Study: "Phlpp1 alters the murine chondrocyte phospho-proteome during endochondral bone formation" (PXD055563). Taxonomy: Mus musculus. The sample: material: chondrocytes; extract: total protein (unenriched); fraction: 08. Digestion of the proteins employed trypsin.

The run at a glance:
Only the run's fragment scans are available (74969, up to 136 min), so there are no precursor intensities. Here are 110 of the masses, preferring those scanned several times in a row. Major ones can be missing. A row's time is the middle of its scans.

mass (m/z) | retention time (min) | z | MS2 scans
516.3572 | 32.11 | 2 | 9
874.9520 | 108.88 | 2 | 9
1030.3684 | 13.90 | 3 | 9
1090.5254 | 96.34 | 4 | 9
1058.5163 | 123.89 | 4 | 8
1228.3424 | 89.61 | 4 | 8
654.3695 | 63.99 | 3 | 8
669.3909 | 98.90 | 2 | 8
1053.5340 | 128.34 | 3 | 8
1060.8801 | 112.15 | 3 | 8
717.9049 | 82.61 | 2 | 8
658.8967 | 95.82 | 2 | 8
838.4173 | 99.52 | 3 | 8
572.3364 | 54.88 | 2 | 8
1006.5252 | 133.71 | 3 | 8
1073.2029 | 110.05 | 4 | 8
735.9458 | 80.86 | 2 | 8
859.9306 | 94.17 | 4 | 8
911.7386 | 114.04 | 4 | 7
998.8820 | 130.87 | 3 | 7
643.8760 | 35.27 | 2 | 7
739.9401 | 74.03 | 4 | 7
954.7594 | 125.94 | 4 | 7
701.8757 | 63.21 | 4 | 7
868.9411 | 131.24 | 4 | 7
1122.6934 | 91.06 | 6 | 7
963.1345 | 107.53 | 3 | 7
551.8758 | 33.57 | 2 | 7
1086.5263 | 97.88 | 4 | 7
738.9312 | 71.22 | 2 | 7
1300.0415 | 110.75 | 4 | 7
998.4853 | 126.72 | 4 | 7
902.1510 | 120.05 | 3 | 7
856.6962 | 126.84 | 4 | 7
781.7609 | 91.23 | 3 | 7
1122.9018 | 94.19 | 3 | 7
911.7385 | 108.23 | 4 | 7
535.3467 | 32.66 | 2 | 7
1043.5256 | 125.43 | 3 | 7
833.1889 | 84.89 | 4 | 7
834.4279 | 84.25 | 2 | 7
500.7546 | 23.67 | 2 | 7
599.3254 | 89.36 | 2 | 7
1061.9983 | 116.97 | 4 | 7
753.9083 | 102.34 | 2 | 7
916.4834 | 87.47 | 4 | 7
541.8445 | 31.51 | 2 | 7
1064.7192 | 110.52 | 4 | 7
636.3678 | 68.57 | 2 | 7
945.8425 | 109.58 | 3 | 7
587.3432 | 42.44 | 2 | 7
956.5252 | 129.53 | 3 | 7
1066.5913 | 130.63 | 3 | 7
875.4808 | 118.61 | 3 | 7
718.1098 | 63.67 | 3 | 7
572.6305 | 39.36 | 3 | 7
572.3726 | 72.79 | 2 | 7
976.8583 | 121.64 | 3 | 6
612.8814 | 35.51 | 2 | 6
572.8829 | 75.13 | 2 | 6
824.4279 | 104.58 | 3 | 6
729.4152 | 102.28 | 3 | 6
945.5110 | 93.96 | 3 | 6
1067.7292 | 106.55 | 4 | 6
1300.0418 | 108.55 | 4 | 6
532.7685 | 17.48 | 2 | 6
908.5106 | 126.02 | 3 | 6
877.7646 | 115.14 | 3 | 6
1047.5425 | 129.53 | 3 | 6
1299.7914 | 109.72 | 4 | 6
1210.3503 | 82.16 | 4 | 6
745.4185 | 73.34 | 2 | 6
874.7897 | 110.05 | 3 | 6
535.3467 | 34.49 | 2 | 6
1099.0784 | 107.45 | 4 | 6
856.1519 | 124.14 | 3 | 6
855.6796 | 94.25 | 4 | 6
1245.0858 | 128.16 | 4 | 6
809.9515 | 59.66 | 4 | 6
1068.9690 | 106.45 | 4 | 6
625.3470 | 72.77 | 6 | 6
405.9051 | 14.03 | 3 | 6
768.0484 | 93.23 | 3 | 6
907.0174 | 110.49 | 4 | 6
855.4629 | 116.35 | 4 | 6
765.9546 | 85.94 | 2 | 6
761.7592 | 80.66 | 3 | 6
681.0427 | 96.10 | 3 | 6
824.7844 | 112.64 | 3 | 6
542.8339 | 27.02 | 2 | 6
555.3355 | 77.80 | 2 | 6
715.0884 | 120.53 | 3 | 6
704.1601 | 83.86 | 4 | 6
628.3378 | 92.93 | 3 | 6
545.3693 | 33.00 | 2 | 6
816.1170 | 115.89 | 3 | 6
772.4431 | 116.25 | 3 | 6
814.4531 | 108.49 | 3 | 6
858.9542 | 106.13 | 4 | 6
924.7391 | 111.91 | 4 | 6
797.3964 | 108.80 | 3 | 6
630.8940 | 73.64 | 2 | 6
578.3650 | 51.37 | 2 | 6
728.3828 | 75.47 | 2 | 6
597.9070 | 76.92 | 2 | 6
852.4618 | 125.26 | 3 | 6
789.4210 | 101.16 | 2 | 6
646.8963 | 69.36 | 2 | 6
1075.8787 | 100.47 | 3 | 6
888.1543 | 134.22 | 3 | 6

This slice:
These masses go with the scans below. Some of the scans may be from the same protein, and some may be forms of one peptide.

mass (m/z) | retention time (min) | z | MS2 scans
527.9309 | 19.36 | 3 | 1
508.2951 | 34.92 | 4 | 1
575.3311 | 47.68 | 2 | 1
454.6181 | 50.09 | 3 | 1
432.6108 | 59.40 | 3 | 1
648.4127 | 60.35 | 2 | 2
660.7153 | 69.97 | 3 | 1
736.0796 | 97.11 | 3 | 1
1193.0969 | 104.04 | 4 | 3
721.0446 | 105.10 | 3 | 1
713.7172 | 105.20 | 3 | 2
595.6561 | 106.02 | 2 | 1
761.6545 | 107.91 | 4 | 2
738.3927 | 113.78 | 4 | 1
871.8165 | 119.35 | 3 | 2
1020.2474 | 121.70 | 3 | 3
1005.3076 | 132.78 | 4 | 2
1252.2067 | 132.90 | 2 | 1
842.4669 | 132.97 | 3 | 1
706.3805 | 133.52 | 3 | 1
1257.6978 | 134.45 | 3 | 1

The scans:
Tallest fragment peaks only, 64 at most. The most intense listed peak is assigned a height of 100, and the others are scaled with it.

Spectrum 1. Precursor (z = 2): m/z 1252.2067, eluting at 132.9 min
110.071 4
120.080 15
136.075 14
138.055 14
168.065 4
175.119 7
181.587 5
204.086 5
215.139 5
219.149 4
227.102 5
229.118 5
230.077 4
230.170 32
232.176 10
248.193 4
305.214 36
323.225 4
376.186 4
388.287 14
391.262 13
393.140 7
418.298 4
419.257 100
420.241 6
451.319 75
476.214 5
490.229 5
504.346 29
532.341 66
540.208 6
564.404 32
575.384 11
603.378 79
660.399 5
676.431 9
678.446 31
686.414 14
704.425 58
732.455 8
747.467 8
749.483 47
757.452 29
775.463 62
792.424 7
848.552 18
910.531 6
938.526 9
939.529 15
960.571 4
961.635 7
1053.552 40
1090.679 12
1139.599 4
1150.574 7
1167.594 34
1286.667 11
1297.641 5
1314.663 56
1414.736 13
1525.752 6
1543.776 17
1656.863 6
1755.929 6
Interpreted peaks: 451.32 = y1 +K[TMTpro], 564.40 = y2 +L, 678.45 = y3 +N, 749.48 = y4 +A, 848.55 = y5 +V, 961.64 = y6 +L, 1090.68 = y7 +E, 419.26 = b1 +[TMTpro]-N, 532.34 = b2 +L, 603.38 = b3 +A, 704.43 = b4 +T, 775.46 = b5 +A, 938.53 = b6 +Y, 1053.55 = b7 +D, 1167.59 = b8 +N, 1314.66 = b9 +F, 732.46 = y4-NH3, 660.40 = y9-NH3++, 686.41 = b4-H2O, 757.45 = b5-H2O, 1150.57 = b8-NH3, 1297.64 = b9-NH3, 1525.75 = b11-NH3, 391.26 = a1, 504.35 = a2, 575.38 = a3, 676.43 = a4, 747.47 = a5, 910.53 = a6, 1139.60 = a8, 1286.67 = a9, 229.12 = int(VE), 230.08 = int(DN), 376.19 = int(FVE), 393.14 = int(YDN), 476.21 = int(DNFV), 490.23 = int(NFVE), 540.21 = int(YDNF), 120.08 = F immonium, 136.08 = Y immonium, 305.21 = whole tag
Peptide matches:
1. [TMTpro]-NLATAYDNFVELVANLK[TMTpro] - confident

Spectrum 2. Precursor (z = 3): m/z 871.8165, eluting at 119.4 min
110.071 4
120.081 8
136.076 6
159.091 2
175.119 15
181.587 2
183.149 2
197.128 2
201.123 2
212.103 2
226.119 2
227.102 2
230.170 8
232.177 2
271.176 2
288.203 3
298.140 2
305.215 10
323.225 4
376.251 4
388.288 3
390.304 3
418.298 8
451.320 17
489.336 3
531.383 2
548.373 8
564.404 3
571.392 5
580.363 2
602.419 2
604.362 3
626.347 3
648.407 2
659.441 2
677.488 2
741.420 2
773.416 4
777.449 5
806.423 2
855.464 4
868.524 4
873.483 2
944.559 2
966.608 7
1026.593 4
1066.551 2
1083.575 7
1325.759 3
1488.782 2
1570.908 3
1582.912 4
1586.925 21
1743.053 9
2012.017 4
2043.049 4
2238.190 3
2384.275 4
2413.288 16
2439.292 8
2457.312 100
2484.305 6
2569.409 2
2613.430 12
Interpreted peaks: -
Peptide matches: no reliable match

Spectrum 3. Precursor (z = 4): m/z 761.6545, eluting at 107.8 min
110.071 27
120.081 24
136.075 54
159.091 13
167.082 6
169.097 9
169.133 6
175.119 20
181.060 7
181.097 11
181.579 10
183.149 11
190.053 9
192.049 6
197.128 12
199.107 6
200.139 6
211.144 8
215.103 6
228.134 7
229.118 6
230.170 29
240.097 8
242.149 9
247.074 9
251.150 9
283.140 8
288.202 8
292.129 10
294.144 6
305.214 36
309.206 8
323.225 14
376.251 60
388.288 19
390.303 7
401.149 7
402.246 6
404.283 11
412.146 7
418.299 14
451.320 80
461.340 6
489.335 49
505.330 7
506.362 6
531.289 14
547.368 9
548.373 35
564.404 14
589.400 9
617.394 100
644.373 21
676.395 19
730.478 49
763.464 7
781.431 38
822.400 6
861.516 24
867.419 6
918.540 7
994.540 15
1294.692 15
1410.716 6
Interpreted peaks: 175.12 = y1 +R, 402.25 = y3 +QV, 531.29 = y4 +E, 644.37 = y5 +L, 781.43 = y6 +H, 994.54 = y8 +NV, 376.25 = b1 +[TMTpro]-A, 489.34 = b2 +I, 617.39 = b3 +Q, 730.48 = b4 +I, 861.52 = b5 +M, 461.34 = a2, 589.40 = a3, 200.14 = int(NL-CO), 228.13 = int(NL), 242.15 = int(IQ), 251.15 = int(HL), 292.13 = int(YQ), 110.07 = H immonium, 136.08 = Y immonium, 305.21 = whole tag
Peptide matches:
1. [TMTpro]-AIQIMYQNLQQDGLENVHLEQVR - confident

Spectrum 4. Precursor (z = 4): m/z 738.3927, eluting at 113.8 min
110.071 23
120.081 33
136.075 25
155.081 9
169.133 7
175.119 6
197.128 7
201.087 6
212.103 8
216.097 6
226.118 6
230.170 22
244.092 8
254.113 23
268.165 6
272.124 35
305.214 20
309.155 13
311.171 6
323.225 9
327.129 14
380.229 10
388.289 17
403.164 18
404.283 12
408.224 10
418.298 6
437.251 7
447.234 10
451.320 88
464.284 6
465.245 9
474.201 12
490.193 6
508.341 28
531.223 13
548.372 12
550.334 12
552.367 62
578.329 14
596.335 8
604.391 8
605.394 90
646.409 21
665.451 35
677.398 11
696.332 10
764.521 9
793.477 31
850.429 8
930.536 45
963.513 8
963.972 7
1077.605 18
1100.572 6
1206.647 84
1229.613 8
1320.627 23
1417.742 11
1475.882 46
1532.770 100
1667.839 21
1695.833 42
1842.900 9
Interpreted peaks: 451.32 = y1 +K[TMTpro], 552.37 = y2 +T, 665.45 = y3 +L, 764.52 = y4 +V, 404.28 = b1 +[TMTpro]-V, 646.41 = b3 +LE, 793.48 = b4 +F, 930.54 = b5 +H, 1077.61 = b6 +F, 1206.65 = b7 +E, 1417.74 = b9 +PN, 1532.77 = b10 +D, 1695.83 = b11 +Y, 1842.90 = b12 +F, 963.97 = b13-NH3++, 1667.84 = a11, 212.10 = int(PN), 216.10 = int(TN), 244.09 = int(NE), 327.13 = int(PND), 490.19 = int(PNDY), 110.07 = H immonium, 120.08 = F immonium, 136.08 = Y immonium, 305.21 = whole tag
Peptide matches:
1. [TMTpro]-VLEFHFEPNDYFTNEVLTK[TMTpro] - confident

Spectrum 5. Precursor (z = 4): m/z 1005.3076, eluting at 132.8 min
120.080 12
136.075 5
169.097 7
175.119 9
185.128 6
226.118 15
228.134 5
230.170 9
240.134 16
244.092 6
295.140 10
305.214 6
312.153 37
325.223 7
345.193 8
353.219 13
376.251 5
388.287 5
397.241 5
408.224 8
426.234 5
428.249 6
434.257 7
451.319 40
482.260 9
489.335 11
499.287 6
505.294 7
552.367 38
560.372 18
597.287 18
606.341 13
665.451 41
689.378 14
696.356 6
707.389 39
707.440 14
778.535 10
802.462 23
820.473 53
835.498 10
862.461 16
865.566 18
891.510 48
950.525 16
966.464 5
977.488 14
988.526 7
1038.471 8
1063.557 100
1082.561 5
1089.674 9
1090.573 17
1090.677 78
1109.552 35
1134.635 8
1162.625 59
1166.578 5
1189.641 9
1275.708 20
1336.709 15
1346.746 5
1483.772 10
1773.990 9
Interpreted peaks: 451.32 = y1 +K[TMTpro], 552.37 = y2 +T, 665.45 = y3 +L, 778.54 = y4 +I, 865.57 = y5 +S, 1090.68 = y7 +PQ, 434.26 = b1 +[TMTpro]-E, 505.29 = b2 +A, 606.34 = b3 +T, 707.39 = b4 +T, 820.47 = b5 +L, 891.51 = b6 +A, 1063.56 = b8 +N[Deamidated]G, 1162.63 = b9 +V, 1275.71 = b10 +L, 1346.75 = b11 +A, 1773.99 = b15, 689.38 = b4-H2O, 802.46 = b5-H2O, 988.53 = b7-H2O, 1134.64 = a9, 169.10 = int(PA), 185.13 = int(LA), 226.12 = int(PQ), 228.13 = int(LN), 240.13 = int(PAA), 244.09 = int(AN[Deamidated]G), 353.22 = int(LPAA), 426.23 = int(TVPQ), 428.25 = int(SLNL), 482.26 = int(PAAIE), 597.29 = int(PAAIED), 305.21 = whole tag
Peptide matches:
1. [TMTpro]-EATTLAN[Deamidated]GVLASLNLPAAIEDVSGDTVPQSILTK[TMTpro] - probable

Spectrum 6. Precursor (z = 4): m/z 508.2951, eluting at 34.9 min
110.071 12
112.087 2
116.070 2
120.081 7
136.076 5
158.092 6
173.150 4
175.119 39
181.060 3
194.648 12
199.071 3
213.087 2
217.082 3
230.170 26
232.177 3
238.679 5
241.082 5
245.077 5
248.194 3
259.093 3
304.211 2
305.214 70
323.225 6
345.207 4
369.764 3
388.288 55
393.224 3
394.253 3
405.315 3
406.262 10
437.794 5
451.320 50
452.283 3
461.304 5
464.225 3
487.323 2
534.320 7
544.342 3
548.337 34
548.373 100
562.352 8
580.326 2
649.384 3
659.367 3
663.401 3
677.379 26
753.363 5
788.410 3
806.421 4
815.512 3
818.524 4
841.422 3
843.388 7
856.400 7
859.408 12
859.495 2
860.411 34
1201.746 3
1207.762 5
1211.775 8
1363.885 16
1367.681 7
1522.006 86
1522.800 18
Interpreted peaks: 451.32 = y1 +K[TMTpro], 548.37 = y2 +P, 663.40 = y3 +D, 548.34 = b2 +K[TMTpro]D, 677.38 = b3 +E, 806.42 = b4 +E, 659.37 = b3-H2O, 788.41 = b4-H2O, 405.32 = a1, 649.38 = a3, 305.21 = whole tag
Peptide matches:
1. K[TMTpro]DEEK[TMTpro]EDPK[TMTpro] - likely
2. [TMTpro]-KDEEK[TMTpro]EDPK[TMTpro] - unlikely
Positional isomers that this scan does not fully resolve.

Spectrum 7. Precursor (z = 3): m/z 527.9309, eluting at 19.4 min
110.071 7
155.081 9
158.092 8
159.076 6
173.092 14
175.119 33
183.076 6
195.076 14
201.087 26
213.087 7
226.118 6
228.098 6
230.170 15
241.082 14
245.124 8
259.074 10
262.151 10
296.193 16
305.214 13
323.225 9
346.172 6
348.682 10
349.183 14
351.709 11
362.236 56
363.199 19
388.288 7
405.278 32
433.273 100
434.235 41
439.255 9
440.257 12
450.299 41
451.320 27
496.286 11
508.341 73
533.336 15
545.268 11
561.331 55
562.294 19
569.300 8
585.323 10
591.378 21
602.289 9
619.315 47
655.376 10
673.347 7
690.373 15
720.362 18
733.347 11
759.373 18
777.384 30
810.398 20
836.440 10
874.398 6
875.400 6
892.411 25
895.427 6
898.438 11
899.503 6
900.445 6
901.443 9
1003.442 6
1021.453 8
Interpreted peaks: 175.12 = y1 +R, 262.15 = y2 +S, 363.20 = y3 +T, 434.24 = y4 +A, 562.29 = y5 +Q, 619.32 = y6 +G, 720.36 = y7 +T, 777.38 = y8 +G, 892.41 = y9 +N[Deamidated], 1021.45 = y10 +E, 362.24 = b1 +[TMTpro]-G, 433.27 = b2 +A, 561.33 = b3 +Q, 690.37 = b4 +E, 158.09 = y1-NH3, 245.12 = y2-NH3, 346.17 = y3-NH3, 545.27 = y5-NH3, 602.29 = y6-NH3, 759.37 = y8-H2O, 874.40 = y9-H2O, 1003.44 = y10-H2O, 673.35 = b4-NH3, 405.28 = a2, 533.34 = a3, 155.08 = int(AT-H2O), 159.08 = int(GT), 173.09 = int(AT), 305.21 = whole tag, 875.40 = y9-H2O M+1
Peptide matches:
1. [TMTpro]-GAQEN[Deamidated]GTGQATSR - confident

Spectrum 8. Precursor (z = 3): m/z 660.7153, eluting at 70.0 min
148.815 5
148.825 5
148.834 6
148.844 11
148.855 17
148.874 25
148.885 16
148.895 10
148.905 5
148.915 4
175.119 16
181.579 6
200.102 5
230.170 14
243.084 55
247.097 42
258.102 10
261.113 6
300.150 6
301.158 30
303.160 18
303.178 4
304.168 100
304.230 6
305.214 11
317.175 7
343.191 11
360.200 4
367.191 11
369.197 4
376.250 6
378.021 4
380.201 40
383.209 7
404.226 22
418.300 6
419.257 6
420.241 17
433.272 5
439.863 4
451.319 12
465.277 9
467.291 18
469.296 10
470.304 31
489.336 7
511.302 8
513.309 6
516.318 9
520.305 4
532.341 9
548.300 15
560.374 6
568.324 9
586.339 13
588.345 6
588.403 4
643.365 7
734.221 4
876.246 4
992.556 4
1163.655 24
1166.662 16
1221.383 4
Interpreted peaks: -
Peptide matches: no peptide assigned

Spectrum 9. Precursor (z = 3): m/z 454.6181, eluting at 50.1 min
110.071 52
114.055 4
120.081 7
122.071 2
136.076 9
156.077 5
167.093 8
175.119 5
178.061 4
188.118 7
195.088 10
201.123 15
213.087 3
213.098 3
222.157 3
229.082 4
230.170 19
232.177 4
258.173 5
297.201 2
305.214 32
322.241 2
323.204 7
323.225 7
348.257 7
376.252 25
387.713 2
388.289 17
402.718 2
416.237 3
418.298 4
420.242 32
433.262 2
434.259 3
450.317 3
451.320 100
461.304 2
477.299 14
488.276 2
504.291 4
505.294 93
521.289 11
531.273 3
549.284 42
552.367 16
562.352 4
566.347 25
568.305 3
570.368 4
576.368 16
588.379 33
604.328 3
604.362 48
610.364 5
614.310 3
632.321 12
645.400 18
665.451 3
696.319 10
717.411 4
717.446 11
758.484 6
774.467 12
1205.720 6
Interpreted peaks: 451.32 = y1 +K[TMTpro], 588.38 = y2 +H, 645.40 = y3 +G, 323.20 = y3++, 758.48 = y4 +L, 376.25 = b1 +[TMTpro]-A, 505.29 = b2 +E, 604.36 = b3 +V, 717.45 = b4 +L, 774.47 = b5 +G, 570.37 = y2-H2O, 348.26 = a1, 477.30 = a2, 576.37 = a3, 167.09 = int(GH-CO), 195.09 = int(GH), 110.07 = H immonium, 305.21 = whole tag
Peptide matches:
1. [TMTpro]-AEVLGHK[TMTpro] - confident

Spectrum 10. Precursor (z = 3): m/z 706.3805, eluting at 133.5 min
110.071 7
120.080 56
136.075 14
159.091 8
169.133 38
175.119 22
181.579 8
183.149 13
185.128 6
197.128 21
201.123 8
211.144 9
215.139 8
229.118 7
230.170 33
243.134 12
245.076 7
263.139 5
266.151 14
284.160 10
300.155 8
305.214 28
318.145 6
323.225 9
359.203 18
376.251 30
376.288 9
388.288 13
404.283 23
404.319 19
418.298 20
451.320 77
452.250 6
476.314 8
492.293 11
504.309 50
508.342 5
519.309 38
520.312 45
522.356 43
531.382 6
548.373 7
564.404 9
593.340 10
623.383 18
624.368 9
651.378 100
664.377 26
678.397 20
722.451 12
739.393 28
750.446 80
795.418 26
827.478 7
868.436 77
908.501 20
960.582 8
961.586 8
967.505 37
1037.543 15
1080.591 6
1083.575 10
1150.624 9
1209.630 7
Interpreted peaks: 175.12 = y1 +R, 492.29 = y4 +GFL, 593.34 = y5 +T, 664.38 = y6 +A, 795.42 = y7 +M, 908.50 = y8 +L, 1037.54 = y9 +E, 1150.62 = y10 +L, 376.25 = b1 +[TMTpro]-A, 624.37 = b3 +TF, 739.39 = b4 +D, 868.44 = b5 +E, 967.51 = b6 +V, 1080.59 = b7 +L, 1209.63 = b8 +E, 120.08 = F immonium, 305.21 = whole tag
Peptide matches:
1. [TMTpro]-ATFDEVLELMATGFLR - confident

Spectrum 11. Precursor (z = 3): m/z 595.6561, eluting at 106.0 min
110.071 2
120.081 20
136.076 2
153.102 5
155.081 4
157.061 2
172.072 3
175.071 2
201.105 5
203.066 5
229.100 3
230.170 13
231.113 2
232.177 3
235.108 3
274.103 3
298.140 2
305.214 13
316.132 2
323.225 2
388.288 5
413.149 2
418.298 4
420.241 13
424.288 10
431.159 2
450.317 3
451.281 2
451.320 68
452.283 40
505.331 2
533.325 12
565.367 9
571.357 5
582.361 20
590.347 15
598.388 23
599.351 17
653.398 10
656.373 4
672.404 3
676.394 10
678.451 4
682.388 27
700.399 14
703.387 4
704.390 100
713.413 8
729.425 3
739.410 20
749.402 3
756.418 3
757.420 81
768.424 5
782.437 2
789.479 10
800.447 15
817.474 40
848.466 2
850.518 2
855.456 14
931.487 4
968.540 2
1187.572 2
Interpreted peaks: 451.32 = y1 +K[TMTpro], 598.39 = y2 +F, 713.41 = y3 +D, 800.45 = y4 +S, 931.49 = y5 +M, 452.28 = b1 +[TMTpro]-F, 599.35 = b2 +F, 700.40 = b3 +T, 757.42 = b4 +G, 1187.57 = b8, 782.44 = y4-H2O, 682.39 = b3-H2O, 739.41 = b4-H2O, 424.29 = a1, 571.36 = a2, 672.40 = a3, 729.43 = a4, 155.08 = int(GP), 175.07 = int(SD-CO), 201.11 = int(PM-CO), 203.07 = int(SD), 229.10 = int(PM), 316.13 = int(PMS), 431.16 = int(PMSD), 120.08 = F immonium, 305.21 = whole tag
Peptide matches:
1. [TMTpro]-FFTGPMSDFK[TMTpro] - confident

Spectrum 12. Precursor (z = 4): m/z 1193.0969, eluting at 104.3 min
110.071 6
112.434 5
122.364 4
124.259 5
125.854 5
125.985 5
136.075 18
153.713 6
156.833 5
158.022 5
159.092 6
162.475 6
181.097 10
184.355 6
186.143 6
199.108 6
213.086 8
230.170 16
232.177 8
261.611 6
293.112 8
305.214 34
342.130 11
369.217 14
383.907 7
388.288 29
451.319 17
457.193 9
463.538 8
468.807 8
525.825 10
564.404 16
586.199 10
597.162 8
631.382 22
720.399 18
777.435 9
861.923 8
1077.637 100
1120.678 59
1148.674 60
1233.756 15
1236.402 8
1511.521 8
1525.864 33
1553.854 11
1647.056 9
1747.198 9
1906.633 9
Interpreted peaks: 451.32 = y1 +K[TMTpro], 564.40 = y2 +L, 861.92 = y12++, 369.22 = b3++ +[TMTpro]-RFE, 1077.64 = b6 +IIN, 1148.67 = b7 +A, 631.38 = b8++ +I, 1553.85 = b10 +YE, 777.44 = b10++, 720.40 = b3-NH3, 1120.68 = a7, 1525.86 = a10, 181.10 = int(PT-H2O), 199.11 = int(PT), 213.09 = int(PD), 293.11 = int(YE), 342.13 = int(PDE), 457.19 = int(EPTE), 586.20 = int(PDEED), 136.08 = Y immonium, 159.09 = W immonium, 305.21 = whole tag
Peptide matches:
1. [TMTpro]-RFEIINAIYEPTEEEC[Carbamidomethyl]EWK[TMTpro]PDEEDEVSEELK[TMTpro] isolated at M+1 - probable

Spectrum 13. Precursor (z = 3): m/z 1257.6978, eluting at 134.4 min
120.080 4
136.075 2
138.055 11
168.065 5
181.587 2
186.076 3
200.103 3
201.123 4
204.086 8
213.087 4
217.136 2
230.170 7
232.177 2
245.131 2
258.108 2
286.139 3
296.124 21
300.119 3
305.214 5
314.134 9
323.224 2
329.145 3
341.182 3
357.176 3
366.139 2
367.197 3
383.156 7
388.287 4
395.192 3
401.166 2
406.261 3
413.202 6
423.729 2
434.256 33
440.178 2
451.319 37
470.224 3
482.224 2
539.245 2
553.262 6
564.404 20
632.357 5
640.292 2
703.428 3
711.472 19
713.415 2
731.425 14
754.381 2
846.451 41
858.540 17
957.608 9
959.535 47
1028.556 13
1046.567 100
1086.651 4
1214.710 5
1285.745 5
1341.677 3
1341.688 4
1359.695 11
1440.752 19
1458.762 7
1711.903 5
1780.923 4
Interpreted peaks: 451.32 = y1 +K[TMTpro], 564.40 = y2 +L, 711.47 = y3 +F, 858.54 = y4 +F, 957.61 = y5 +V, 1086.65 = y6 +E, 1214.71 = y7 +Q, 1285.75 = y8 +A, 434.26 = b1 +[TMTpro]-E, 632.36 = b3 +PT, 731.43 = b4 +V, 846.45 = b5 +D, 959.54 = b6 +I, 1046.57 = b7 +S, 1359.70 = b10 +PDT, 1458.76 = b11 +V, 713.42 = b4-H2O, 1028.56 = b7-H2O, 1341.69 = b10-H2O, 1440.75 = b11-H2O, 1711.90 = b14-H2O, 406.26 = a1, 703.43 = a4, 200.10 = int(AQ), 201.12 = int(TV), 213.09 = int(PD), 217.14 = int(IM-CO), 245.13 = int(IM), 258.11 = int(QE), 296.12 = int(PDT-H2O), 300.12 = int(SPD), 314.13 = int(PDT), 329.15 = int(AQE), 357.18 = int(QEV), 401.17 = int(SPDT), 413.20 = int(PTVD), 470.22 = int(PDTVG), 120.08 = F immonium, 305.21 = whole tag
Peptide matches:
1. [TMTpro]-EPTVDISPDTVGTLSLIMLAQAQEVFFLK[TMTpro] - confident

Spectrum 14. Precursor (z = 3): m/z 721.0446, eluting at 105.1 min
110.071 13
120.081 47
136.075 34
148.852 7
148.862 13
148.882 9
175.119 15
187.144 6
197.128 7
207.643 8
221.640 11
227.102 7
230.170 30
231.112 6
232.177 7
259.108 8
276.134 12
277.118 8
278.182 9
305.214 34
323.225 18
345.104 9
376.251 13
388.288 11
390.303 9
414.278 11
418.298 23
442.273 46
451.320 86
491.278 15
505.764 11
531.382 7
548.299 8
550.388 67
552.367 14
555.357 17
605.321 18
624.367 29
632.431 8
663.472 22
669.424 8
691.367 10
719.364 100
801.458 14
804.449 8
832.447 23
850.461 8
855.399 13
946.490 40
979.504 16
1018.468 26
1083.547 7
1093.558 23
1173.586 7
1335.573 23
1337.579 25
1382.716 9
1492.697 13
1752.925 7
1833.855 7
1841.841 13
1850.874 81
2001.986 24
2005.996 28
Interpreted peaks: 451.32 = y1 +K[TMTpro], 669.42 = y3 +AF, 418.30 = b1 +[TMTpro]-L, 1173.59 = b8, 1492.70 = b11 +FGD, 390.30 = a1, 120.08 = F immonium, 136.08 = Y immonium, 305.21 = whole tag
Peptide matches:
1. [TMTpro]-LANQAADYFGDAFK[TMTpro] plus a sodium ion in place of a proton (+21.982 Da), site not determined - unlikely

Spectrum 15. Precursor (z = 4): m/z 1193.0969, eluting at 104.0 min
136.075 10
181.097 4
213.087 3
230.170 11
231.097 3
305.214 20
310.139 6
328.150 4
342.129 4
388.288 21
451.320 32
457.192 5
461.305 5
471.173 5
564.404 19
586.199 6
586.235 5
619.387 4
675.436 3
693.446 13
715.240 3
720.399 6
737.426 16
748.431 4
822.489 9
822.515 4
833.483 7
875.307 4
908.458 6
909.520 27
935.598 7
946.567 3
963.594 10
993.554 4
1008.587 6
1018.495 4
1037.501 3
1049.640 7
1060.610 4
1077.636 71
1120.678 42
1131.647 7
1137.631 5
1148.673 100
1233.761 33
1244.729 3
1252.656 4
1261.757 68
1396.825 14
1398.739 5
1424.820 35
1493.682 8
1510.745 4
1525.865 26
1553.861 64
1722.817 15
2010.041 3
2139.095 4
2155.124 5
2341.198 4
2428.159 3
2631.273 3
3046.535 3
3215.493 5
Interpreted peaks: 451.32 = y1 +K[TMTpro], 564.40 = y2 +L, 693.45 = y3 +E, 822.49 = y4 +E, 909.52 = y5 +S, 1008.59 = y6 +V, 1137.63 = y7 +E, 1252.66 = y8 +D, 1510.75 = y10 +EE, 1722.82 = y12 +PD, 2155.12 = y13 +K[TMTpro], 2341.20 = y14 +W, 3215.49 = y21, 737.43 = b3 +[TMTpro]-RFE, 963.59 = b5 +II, 1077.64 = b6 +N, 1148.67 = b7 +A, 1261.76 = b8 +I, 1424.82 = b9 +Y, 1553.86 = b10 +E, 2010.04 = b14, 2139.10 = b15 +E, 2428.16 = b17 +C[Carbamidomethyl]E, 3046.54 = b19 +WK[TMTpro], 675.44 = y3-H2O, 720.40 = b3-NH3, 833.48 = b4-NH3, 946.57 = b5-NH3, 1060.61 = b6-NH3, 1131.65 = b7-NH3, 1244.73 = b8-NH3, 935.60 = a5, 1049.64 = a6, 1120.68 = a7, 1233.76 = a8, 1396.83 = a9, 1525.87 = a10, 213.09 = int(PD), 231.10 = int(TE), 310.14 = int(EPT-H2O), 328.15 = int(EPT), 342.13 = int(PDE), 457.19 = int(EPTE), 471.17 = int(PDEE), 586.20 = int(PDEED), 586.24 = int(PTEEE), 619.39 = int(WK[TMTpro]), 715.24 = int(PDEEDE), 748.43 = int(EWK[TMTpro]), 908.46 = int(C[Carbamidomethyl]EWK[TMTpro]), 136.08 = Y immonium, 305.21 = whole tag
Peptide matches:
1. [TMTpro]-RFEIINAIYEPTEEEC[Carbamidomethyl]EWK[TMTpro]PDEEDEVSEELK[TMTpro] isolated at M+1 - confident

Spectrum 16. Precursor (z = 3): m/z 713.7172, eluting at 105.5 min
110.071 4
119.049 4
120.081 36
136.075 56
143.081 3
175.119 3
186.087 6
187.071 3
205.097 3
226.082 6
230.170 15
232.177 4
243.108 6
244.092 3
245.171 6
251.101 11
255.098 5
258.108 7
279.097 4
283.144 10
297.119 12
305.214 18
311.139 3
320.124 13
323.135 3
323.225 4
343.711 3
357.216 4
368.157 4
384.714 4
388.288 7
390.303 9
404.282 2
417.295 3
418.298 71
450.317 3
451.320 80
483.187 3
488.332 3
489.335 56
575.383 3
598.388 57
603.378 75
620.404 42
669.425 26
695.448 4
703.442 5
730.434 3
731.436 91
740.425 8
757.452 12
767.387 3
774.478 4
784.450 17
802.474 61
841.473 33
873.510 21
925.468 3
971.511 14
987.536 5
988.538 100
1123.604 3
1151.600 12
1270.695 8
Interpreted peaks: 451.32 = y1 +K[TMTpro], 598.39 = y2 +F, 669.43 = y3 +A, 784.45 = y4 +D, 841.47 = y5 +G, 418.30 = b1 +[TMTpro]-L, 489.34 = b2 +A, 603.38 = b3 +N, 731.44 = b4 +Q, 802.47 = b5 +A, 873.51 = b6 +A, 988.54 = b7 +D, 1151.60 = b8 +Y, 971.51 = b7-NH3, 390.30 = a1, 575.38 = a3, 703.44 = a4, 774.48 = a5, 1123.60 = a8, 143.08 = int(AA), 186.09 = int(AN), 187.07 = int(AD), 205.10 = int(FG), 243.11 = int(NQ), 244.09 = int(GDA), 251.10 = int(DY-CO), 258.11 = int(AAD), 279.10 = int(DY), 283.14 = int(YF-CO), 311.14 = int(YF), 320.12 = int(FGD), 368.16 = int(YFG), 483.19 = int(DYFG), 120.08 = F immonium, 136.08 = Y immonium, 305.21 = whole tag
Peptide matches:
1. [TMTpro]-LANQAADYFGDAFK[TMTpro] - confident

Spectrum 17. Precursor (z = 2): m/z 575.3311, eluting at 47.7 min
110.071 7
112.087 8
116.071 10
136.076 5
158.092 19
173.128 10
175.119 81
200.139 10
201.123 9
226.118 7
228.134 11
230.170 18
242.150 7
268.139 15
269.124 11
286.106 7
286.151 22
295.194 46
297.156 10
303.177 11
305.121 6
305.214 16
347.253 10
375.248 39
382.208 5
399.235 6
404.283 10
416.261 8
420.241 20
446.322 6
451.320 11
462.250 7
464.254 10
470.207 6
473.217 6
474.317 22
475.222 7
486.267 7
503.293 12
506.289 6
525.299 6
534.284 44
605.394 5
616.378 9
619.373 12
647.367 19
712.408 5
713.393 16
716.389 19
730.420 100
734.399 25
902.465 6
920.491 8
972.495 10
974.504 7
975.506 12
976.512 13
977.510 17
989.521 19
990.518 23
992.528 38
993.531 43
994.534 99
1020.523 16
Interpreted peaks: 175.12 = y1 +R, 303.18 = y2 +Q, 416.26 = y3 +L, 503.29 = y4 +S, 616.38 = y5 +I, 730.42 = y6 +N, 420.24 = b1 +[TMTpro]-D, 534.28 = b2 +N, 647.37 = b3 +I, 734.40 = b4 +S, 158.09 = y1-NH3, 286.15 = y2-NH3, 399.24 = y3-NH3, 486.27 = y4-NH3, 712.41 = y6-H2O, 713.39 = y6-NH3, 716.39 = b4-H2O, 506.29 = a2, 619.37 = a3, 112.09 = R-NH3 immonium, 305.21 = whole tag
Peptide matches:
1. [TMTpro]-DNISLQR - confident

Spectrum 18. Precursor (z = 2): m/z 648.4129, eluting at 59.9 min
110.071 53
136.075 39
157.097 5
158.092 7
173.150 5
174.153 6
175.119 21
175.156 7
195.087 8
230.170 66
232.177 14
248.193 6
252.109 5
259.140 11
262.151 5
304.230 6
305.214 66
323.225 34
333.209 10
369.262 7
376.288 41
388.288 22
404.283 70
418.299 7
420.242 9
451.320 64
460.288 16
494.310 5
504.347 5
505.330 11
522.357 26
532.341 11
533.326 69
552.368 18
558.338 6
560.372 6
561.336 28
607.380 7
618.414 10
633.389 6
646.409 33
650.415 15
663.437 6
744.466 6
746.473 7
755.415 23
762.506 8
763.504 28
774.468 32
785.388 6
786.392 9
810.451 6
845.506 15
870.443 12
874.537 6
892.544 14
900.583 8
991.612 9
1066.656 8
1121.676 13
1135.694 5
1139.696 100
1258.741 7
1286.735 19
Interpreted peaks: 451.32 = y1 +K[TMTpro], 522.36 = y2 +A, 650.42 = y4 +AG, 763.50 = y5 +L, 892.54 = y6 +E, 404.28 = b1 +[TMTpro]-V, 533.33 = b2 +E, 646.41 = b3 +L, 774.47 = b5 +AG, 845.51 = b6 +A, 504.35 = y2-H2O, 633.39 = y4-NH3, 746.47 = y5-NH3, 874.54 = y6-H2O, 376.29 = a1, 505.33 = a2, 618.41 = a3, 305.21 = whole tag
Peptide matches:
1. [TMTpro]-VELAGAK[TMTpro] - confident

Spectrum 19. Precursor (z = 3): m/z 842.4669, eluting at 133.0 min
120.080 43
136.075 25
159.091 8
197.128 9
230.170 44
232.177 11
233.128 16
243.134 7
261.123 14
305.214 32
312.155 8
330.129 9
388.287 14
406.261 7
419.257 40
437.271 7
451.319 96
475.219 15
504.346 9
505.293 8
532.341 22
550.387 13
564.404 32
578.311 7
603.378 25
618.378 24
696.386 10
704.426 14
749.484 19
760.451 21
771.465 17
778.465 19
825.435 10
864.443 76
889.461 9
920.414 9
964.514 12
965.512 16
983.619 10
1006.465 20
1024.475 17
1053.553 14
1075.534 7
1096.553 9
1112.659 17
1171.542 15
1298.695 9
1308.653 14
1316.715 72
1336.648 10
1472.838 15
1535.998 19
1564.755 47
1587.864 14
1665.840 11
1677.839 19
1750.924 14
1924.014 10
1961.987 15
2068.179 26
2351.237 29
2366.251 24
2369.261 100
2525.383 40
Relative to scan 1, this peptide measures about 21.98 Da heavier. Recurring here: that scan's b1, b2, b3, b4, b7, y1, y2 and y4. Shifted by that mass: scan 1's y7 to 1112.66.
Interpreted peaks: 451.32 = y1 +K[TMTpro], 564.40 = y2 +L, 749.48 = y4 +AN, 1112.66 = y7 +E[Cation:Na]LV, 1472.84 = y10 +NFV, 1587.86 = y11 +D, 1750.92 = y12 +Y, 419.26 = b1 +[TMTpro]-N, 532.34 = b2 +L, 603.38 = b3 +A, 704.43 = b4 +T, 1053.55 = b7 +AYD, 1564.76 = b11, 1677.84 = b12 +L, 1961.99 = b15 +VAN, 504.35 = a2, 2525.38 = precursor, 120.08 = F immonium, 136.08 = Y immonium, 305.21 = whole tag
Peptide matches:
1. [TMTpro]-NLATAYDNFVELVANLK[TMTpro] plus a sodium ion in place of a proton (+21.982 Da), site not determined - probable

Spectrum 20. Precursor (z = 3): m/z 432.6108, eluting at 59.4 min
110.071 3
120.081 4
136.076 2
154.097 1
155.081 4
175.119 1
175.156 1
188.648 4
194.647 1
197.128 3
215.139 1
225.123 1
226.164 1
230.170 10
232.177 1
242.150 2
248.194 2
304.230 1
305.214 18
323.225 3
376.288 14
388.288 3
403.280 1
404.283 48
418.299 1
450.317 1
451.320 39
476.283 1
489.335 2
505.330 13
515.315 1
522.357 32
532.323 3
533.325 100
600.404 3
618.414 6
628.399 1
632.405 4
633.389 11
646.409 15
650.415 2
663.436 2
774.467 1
Same neutral mass as scan 18, in a different charge state and at about the same time. The peaks in common include that scan's b1, b2, b3, b5, y1, y2 and y4.
Interpreted peaks: 451.32 = y1 +K[TMTpro], 226.16 = y1++, 522.36 = y2 +A, 650.42 = y4 +AG, 404.28 = b1 +[TMTpro]-V, 533.33 = b2 +E, 646.41 = b3 +L, 774.47 = b5 +AG, 632.41 = y4-H2O, 633.39 = y4-NH3, 515.32 = b2-H2O, 628.40 = b3-H2O, 376.29 = a1, 505.33 = a2, 618.41 = a3, 242.15 = int(LAG), 305.21 = whole tag
Peptide matches:
1. [TMTpro]-VELAGAK[TMTpro] - probable

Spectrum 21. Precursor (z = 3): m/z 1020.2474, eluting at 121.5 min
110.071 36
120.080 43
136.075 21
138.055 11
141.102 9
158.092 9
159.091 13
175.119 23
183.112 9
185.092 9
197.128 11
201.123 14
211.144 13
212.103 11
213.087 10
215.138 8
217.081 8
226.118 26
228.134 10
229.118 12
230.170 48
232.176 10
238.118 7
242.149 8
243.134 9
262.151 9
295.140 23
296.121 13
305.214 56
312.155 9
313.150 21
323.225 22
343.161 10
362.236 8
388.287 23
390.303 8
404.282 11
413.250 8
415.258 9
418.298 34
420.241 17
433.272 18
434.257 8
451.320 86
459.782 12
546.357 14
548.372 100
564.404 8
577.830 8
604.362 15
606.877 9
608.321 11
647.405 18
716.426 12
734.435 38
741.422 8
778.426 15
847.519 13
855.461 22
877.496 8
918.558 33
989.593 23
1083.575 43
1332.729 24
Interpreted peaks: 451.32 = y1 +K[TMTpro], 548.37 = y2 +P, 362.24 = b1 +[TMTpro]-G, 433.27 = b2 +A, 546.36 = b3 +I, 647.41 = b4 +T, 734.44 = b5 +S, 847.52 = b6 +I, 918.56 = b7 +A, 989.59 = b8 +A, 1332.73 = b11 +LDD, 415.26 = b2-H2O, 716.43 = b5-H2O, 295.14 = int(PQS-H2O), 313.15 = int(PQS), 305.21 = whole tag
Peptide matches:
1. [TMTpro]-GAITSIAALDDPQSIVLQLGQDPK[TMTpro] - probable

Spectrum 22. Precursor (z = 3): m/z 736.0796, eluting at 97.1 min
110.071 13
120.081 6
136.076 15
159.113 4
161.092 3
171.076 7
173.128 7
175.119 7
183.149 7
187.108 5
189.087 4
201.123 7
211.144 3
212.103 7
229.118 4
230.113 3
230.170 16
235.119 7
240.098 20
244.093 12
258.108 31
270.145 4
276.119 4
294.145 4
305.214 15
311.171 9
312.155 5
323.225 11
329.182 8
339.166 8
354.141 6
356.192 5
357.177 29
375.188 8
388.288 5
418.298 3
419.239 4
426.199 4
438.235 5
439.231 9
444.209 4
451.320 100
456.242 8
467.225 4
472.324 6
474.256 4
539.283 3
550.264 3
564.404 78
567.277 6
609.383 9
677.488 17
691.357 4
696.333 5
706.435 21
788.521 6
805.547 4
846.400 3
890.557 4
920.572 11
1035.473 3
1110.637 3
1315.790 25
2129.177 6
Interpreted peaks: 451.32 = y1 +K[TMTpro], 564.40 = y2 +I, 677.49 = y3 +L, 805.55 = y4 +Q, 920.57 = y5 +D, 189.09 = b2 +ST, 276.12 = b3 +S, 375.19 = b4 +V, 474.26 = b5 +V, 788.52 = y4-NH3, 171.08 = b2-H2O, 258.11 = b3-H2O, 357.18 = b4-H2O, 456.24 = b5-H2O, 161.09 = a2, 159.11 = int(SV-CO), 173.13 = int(TV-CO), 187.11 = int(SV), 201.12 = int(TV), 212.10 = int(QT-H2O), 229.12 = int(VE), 230.11 = int(QT), 244.09 = int(DQ), 311.17 = int(QTV-H2O), 329.18 = int(QTV), 356.19 = int(QGGI), 444.21 = int(QTVD), 305.21 = whole tag
Peptide matches:
1. STSVVEQGGIQTVDQLIK[TMTpro] - confident

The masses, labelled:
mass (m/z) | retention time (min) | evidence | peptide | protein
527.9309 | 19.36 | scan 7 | [TMTpro]-GAQEN[Deamidated]GTGQATSR | Cd34
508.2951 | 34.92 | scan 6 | K[TMTpro]DEEK[TMTpro]EDPK[TMTpro] (site uncertain) | Nap1l1
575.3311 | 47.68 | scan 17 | [TMTpro]-DNISLQR | Utp4
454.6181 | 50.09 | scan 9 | [TMTpro]-AEVLGHK[TMTpro] | Septin9
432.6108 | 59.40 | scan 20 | [TMTpro]-VELAGAK[TMTpro] | Septin9
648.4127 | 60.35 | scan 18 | [TMTpro]-VELAGAK[TMTpro] | Septin9
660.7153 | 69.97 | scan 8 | unknown | -
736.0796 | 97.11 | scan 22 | STSVVEQGGIQTVDQLIK[TMTpro] | Pdcd6ip
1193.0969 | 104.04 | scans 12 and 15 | [TMTpro]-RFEIINAIYEPTEEEC[Carbamidomethyl]EWK[TMTpro]PDEEDEVSEELK[TMTpro] isolated at M+1 | Nap1l1
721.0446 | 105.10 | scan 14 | [TMTpro]-LANQAADYFGDAFK[TMTpro] + a sodium ion in place of a proton (+21.982 Da) (site open) (only a guess) | Pdcd6ip, if the peptide is right
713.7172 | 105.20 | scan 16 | [TMTpro]-LANQAADYFGDAFK[TMTpro] | Pdcd6ip
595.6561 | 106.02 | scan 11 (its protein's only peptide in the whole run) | [TMTpro]-FFTGPMSDFK[TMTpro] | Ankh (rests on one peptide)
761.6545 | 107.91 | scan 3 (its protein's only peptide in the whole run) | [TMTpro]-AIQIMYQNLQQDGLENVHLEQVR | Cpq (rests on one peptide)
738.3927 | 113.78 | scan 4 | [TMTpro]-VLEFHFEPNDYFTNEVLTK[TMTpro] | Nap1l1
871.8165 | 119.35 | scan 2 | unknown | -
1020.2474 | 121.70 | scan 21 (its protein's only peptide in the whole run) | [TMTpro]-GAITSIAALDDPQSIVLQLGQDPK[TMTpro] | Eng (rests on one peptide)
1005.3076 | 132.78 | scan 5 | [TMTpro]-EATTLAN[Deamidated]GVLASLNLPAAIEDVSGDTVPQSILTK[TMTpro] | Pdcd6ip
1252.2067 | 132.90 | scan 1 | [TMTpro]-NLATAYDNFVELVANLK[TMTpro] | Pdcd6ip
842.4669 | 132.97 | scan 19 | [TMTpro]-NLATAYDNFVELVANLK[TMTpro] with a sodium ion in place of a proton (+21.982 Da); the site is not settled | Pdcd6ip
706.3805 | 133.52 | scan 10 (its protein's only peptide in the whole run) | [TMTpro]-ATFDEVLELMATGFLR | Heatr5b (rests on one peptide)
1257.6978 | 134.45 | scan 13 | [TMTpro]-EPTVDISPDTVGTLSLIMLAQAQEVFFLK[TMTpro] | Pdcd6ip

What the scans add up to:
- Scans 1, 5, 13, 16, 19 and 22: 5 peptides of Programmed cell death 6-interacting protein (Pdcd6ip, Q9WU78). These scans cover residues 174-202, 216-229, 387-438 and 655-671 of its 869 residues. Scan 14 may belong here too.
- Scans 4, 6, 12 and 15: 3 peptides of Nucleosome assembly protein 1-like 1 (Nap1l1, P28656). These scans cover residues 117-147, 157-165 and 213-231 of its 391 residues.
- Scans 9, 18 and 20: 2 peptides of Septin-9 (Septin9, Q80UG5). These scans cover residues 93-99 and 136-142 of its 583 residues.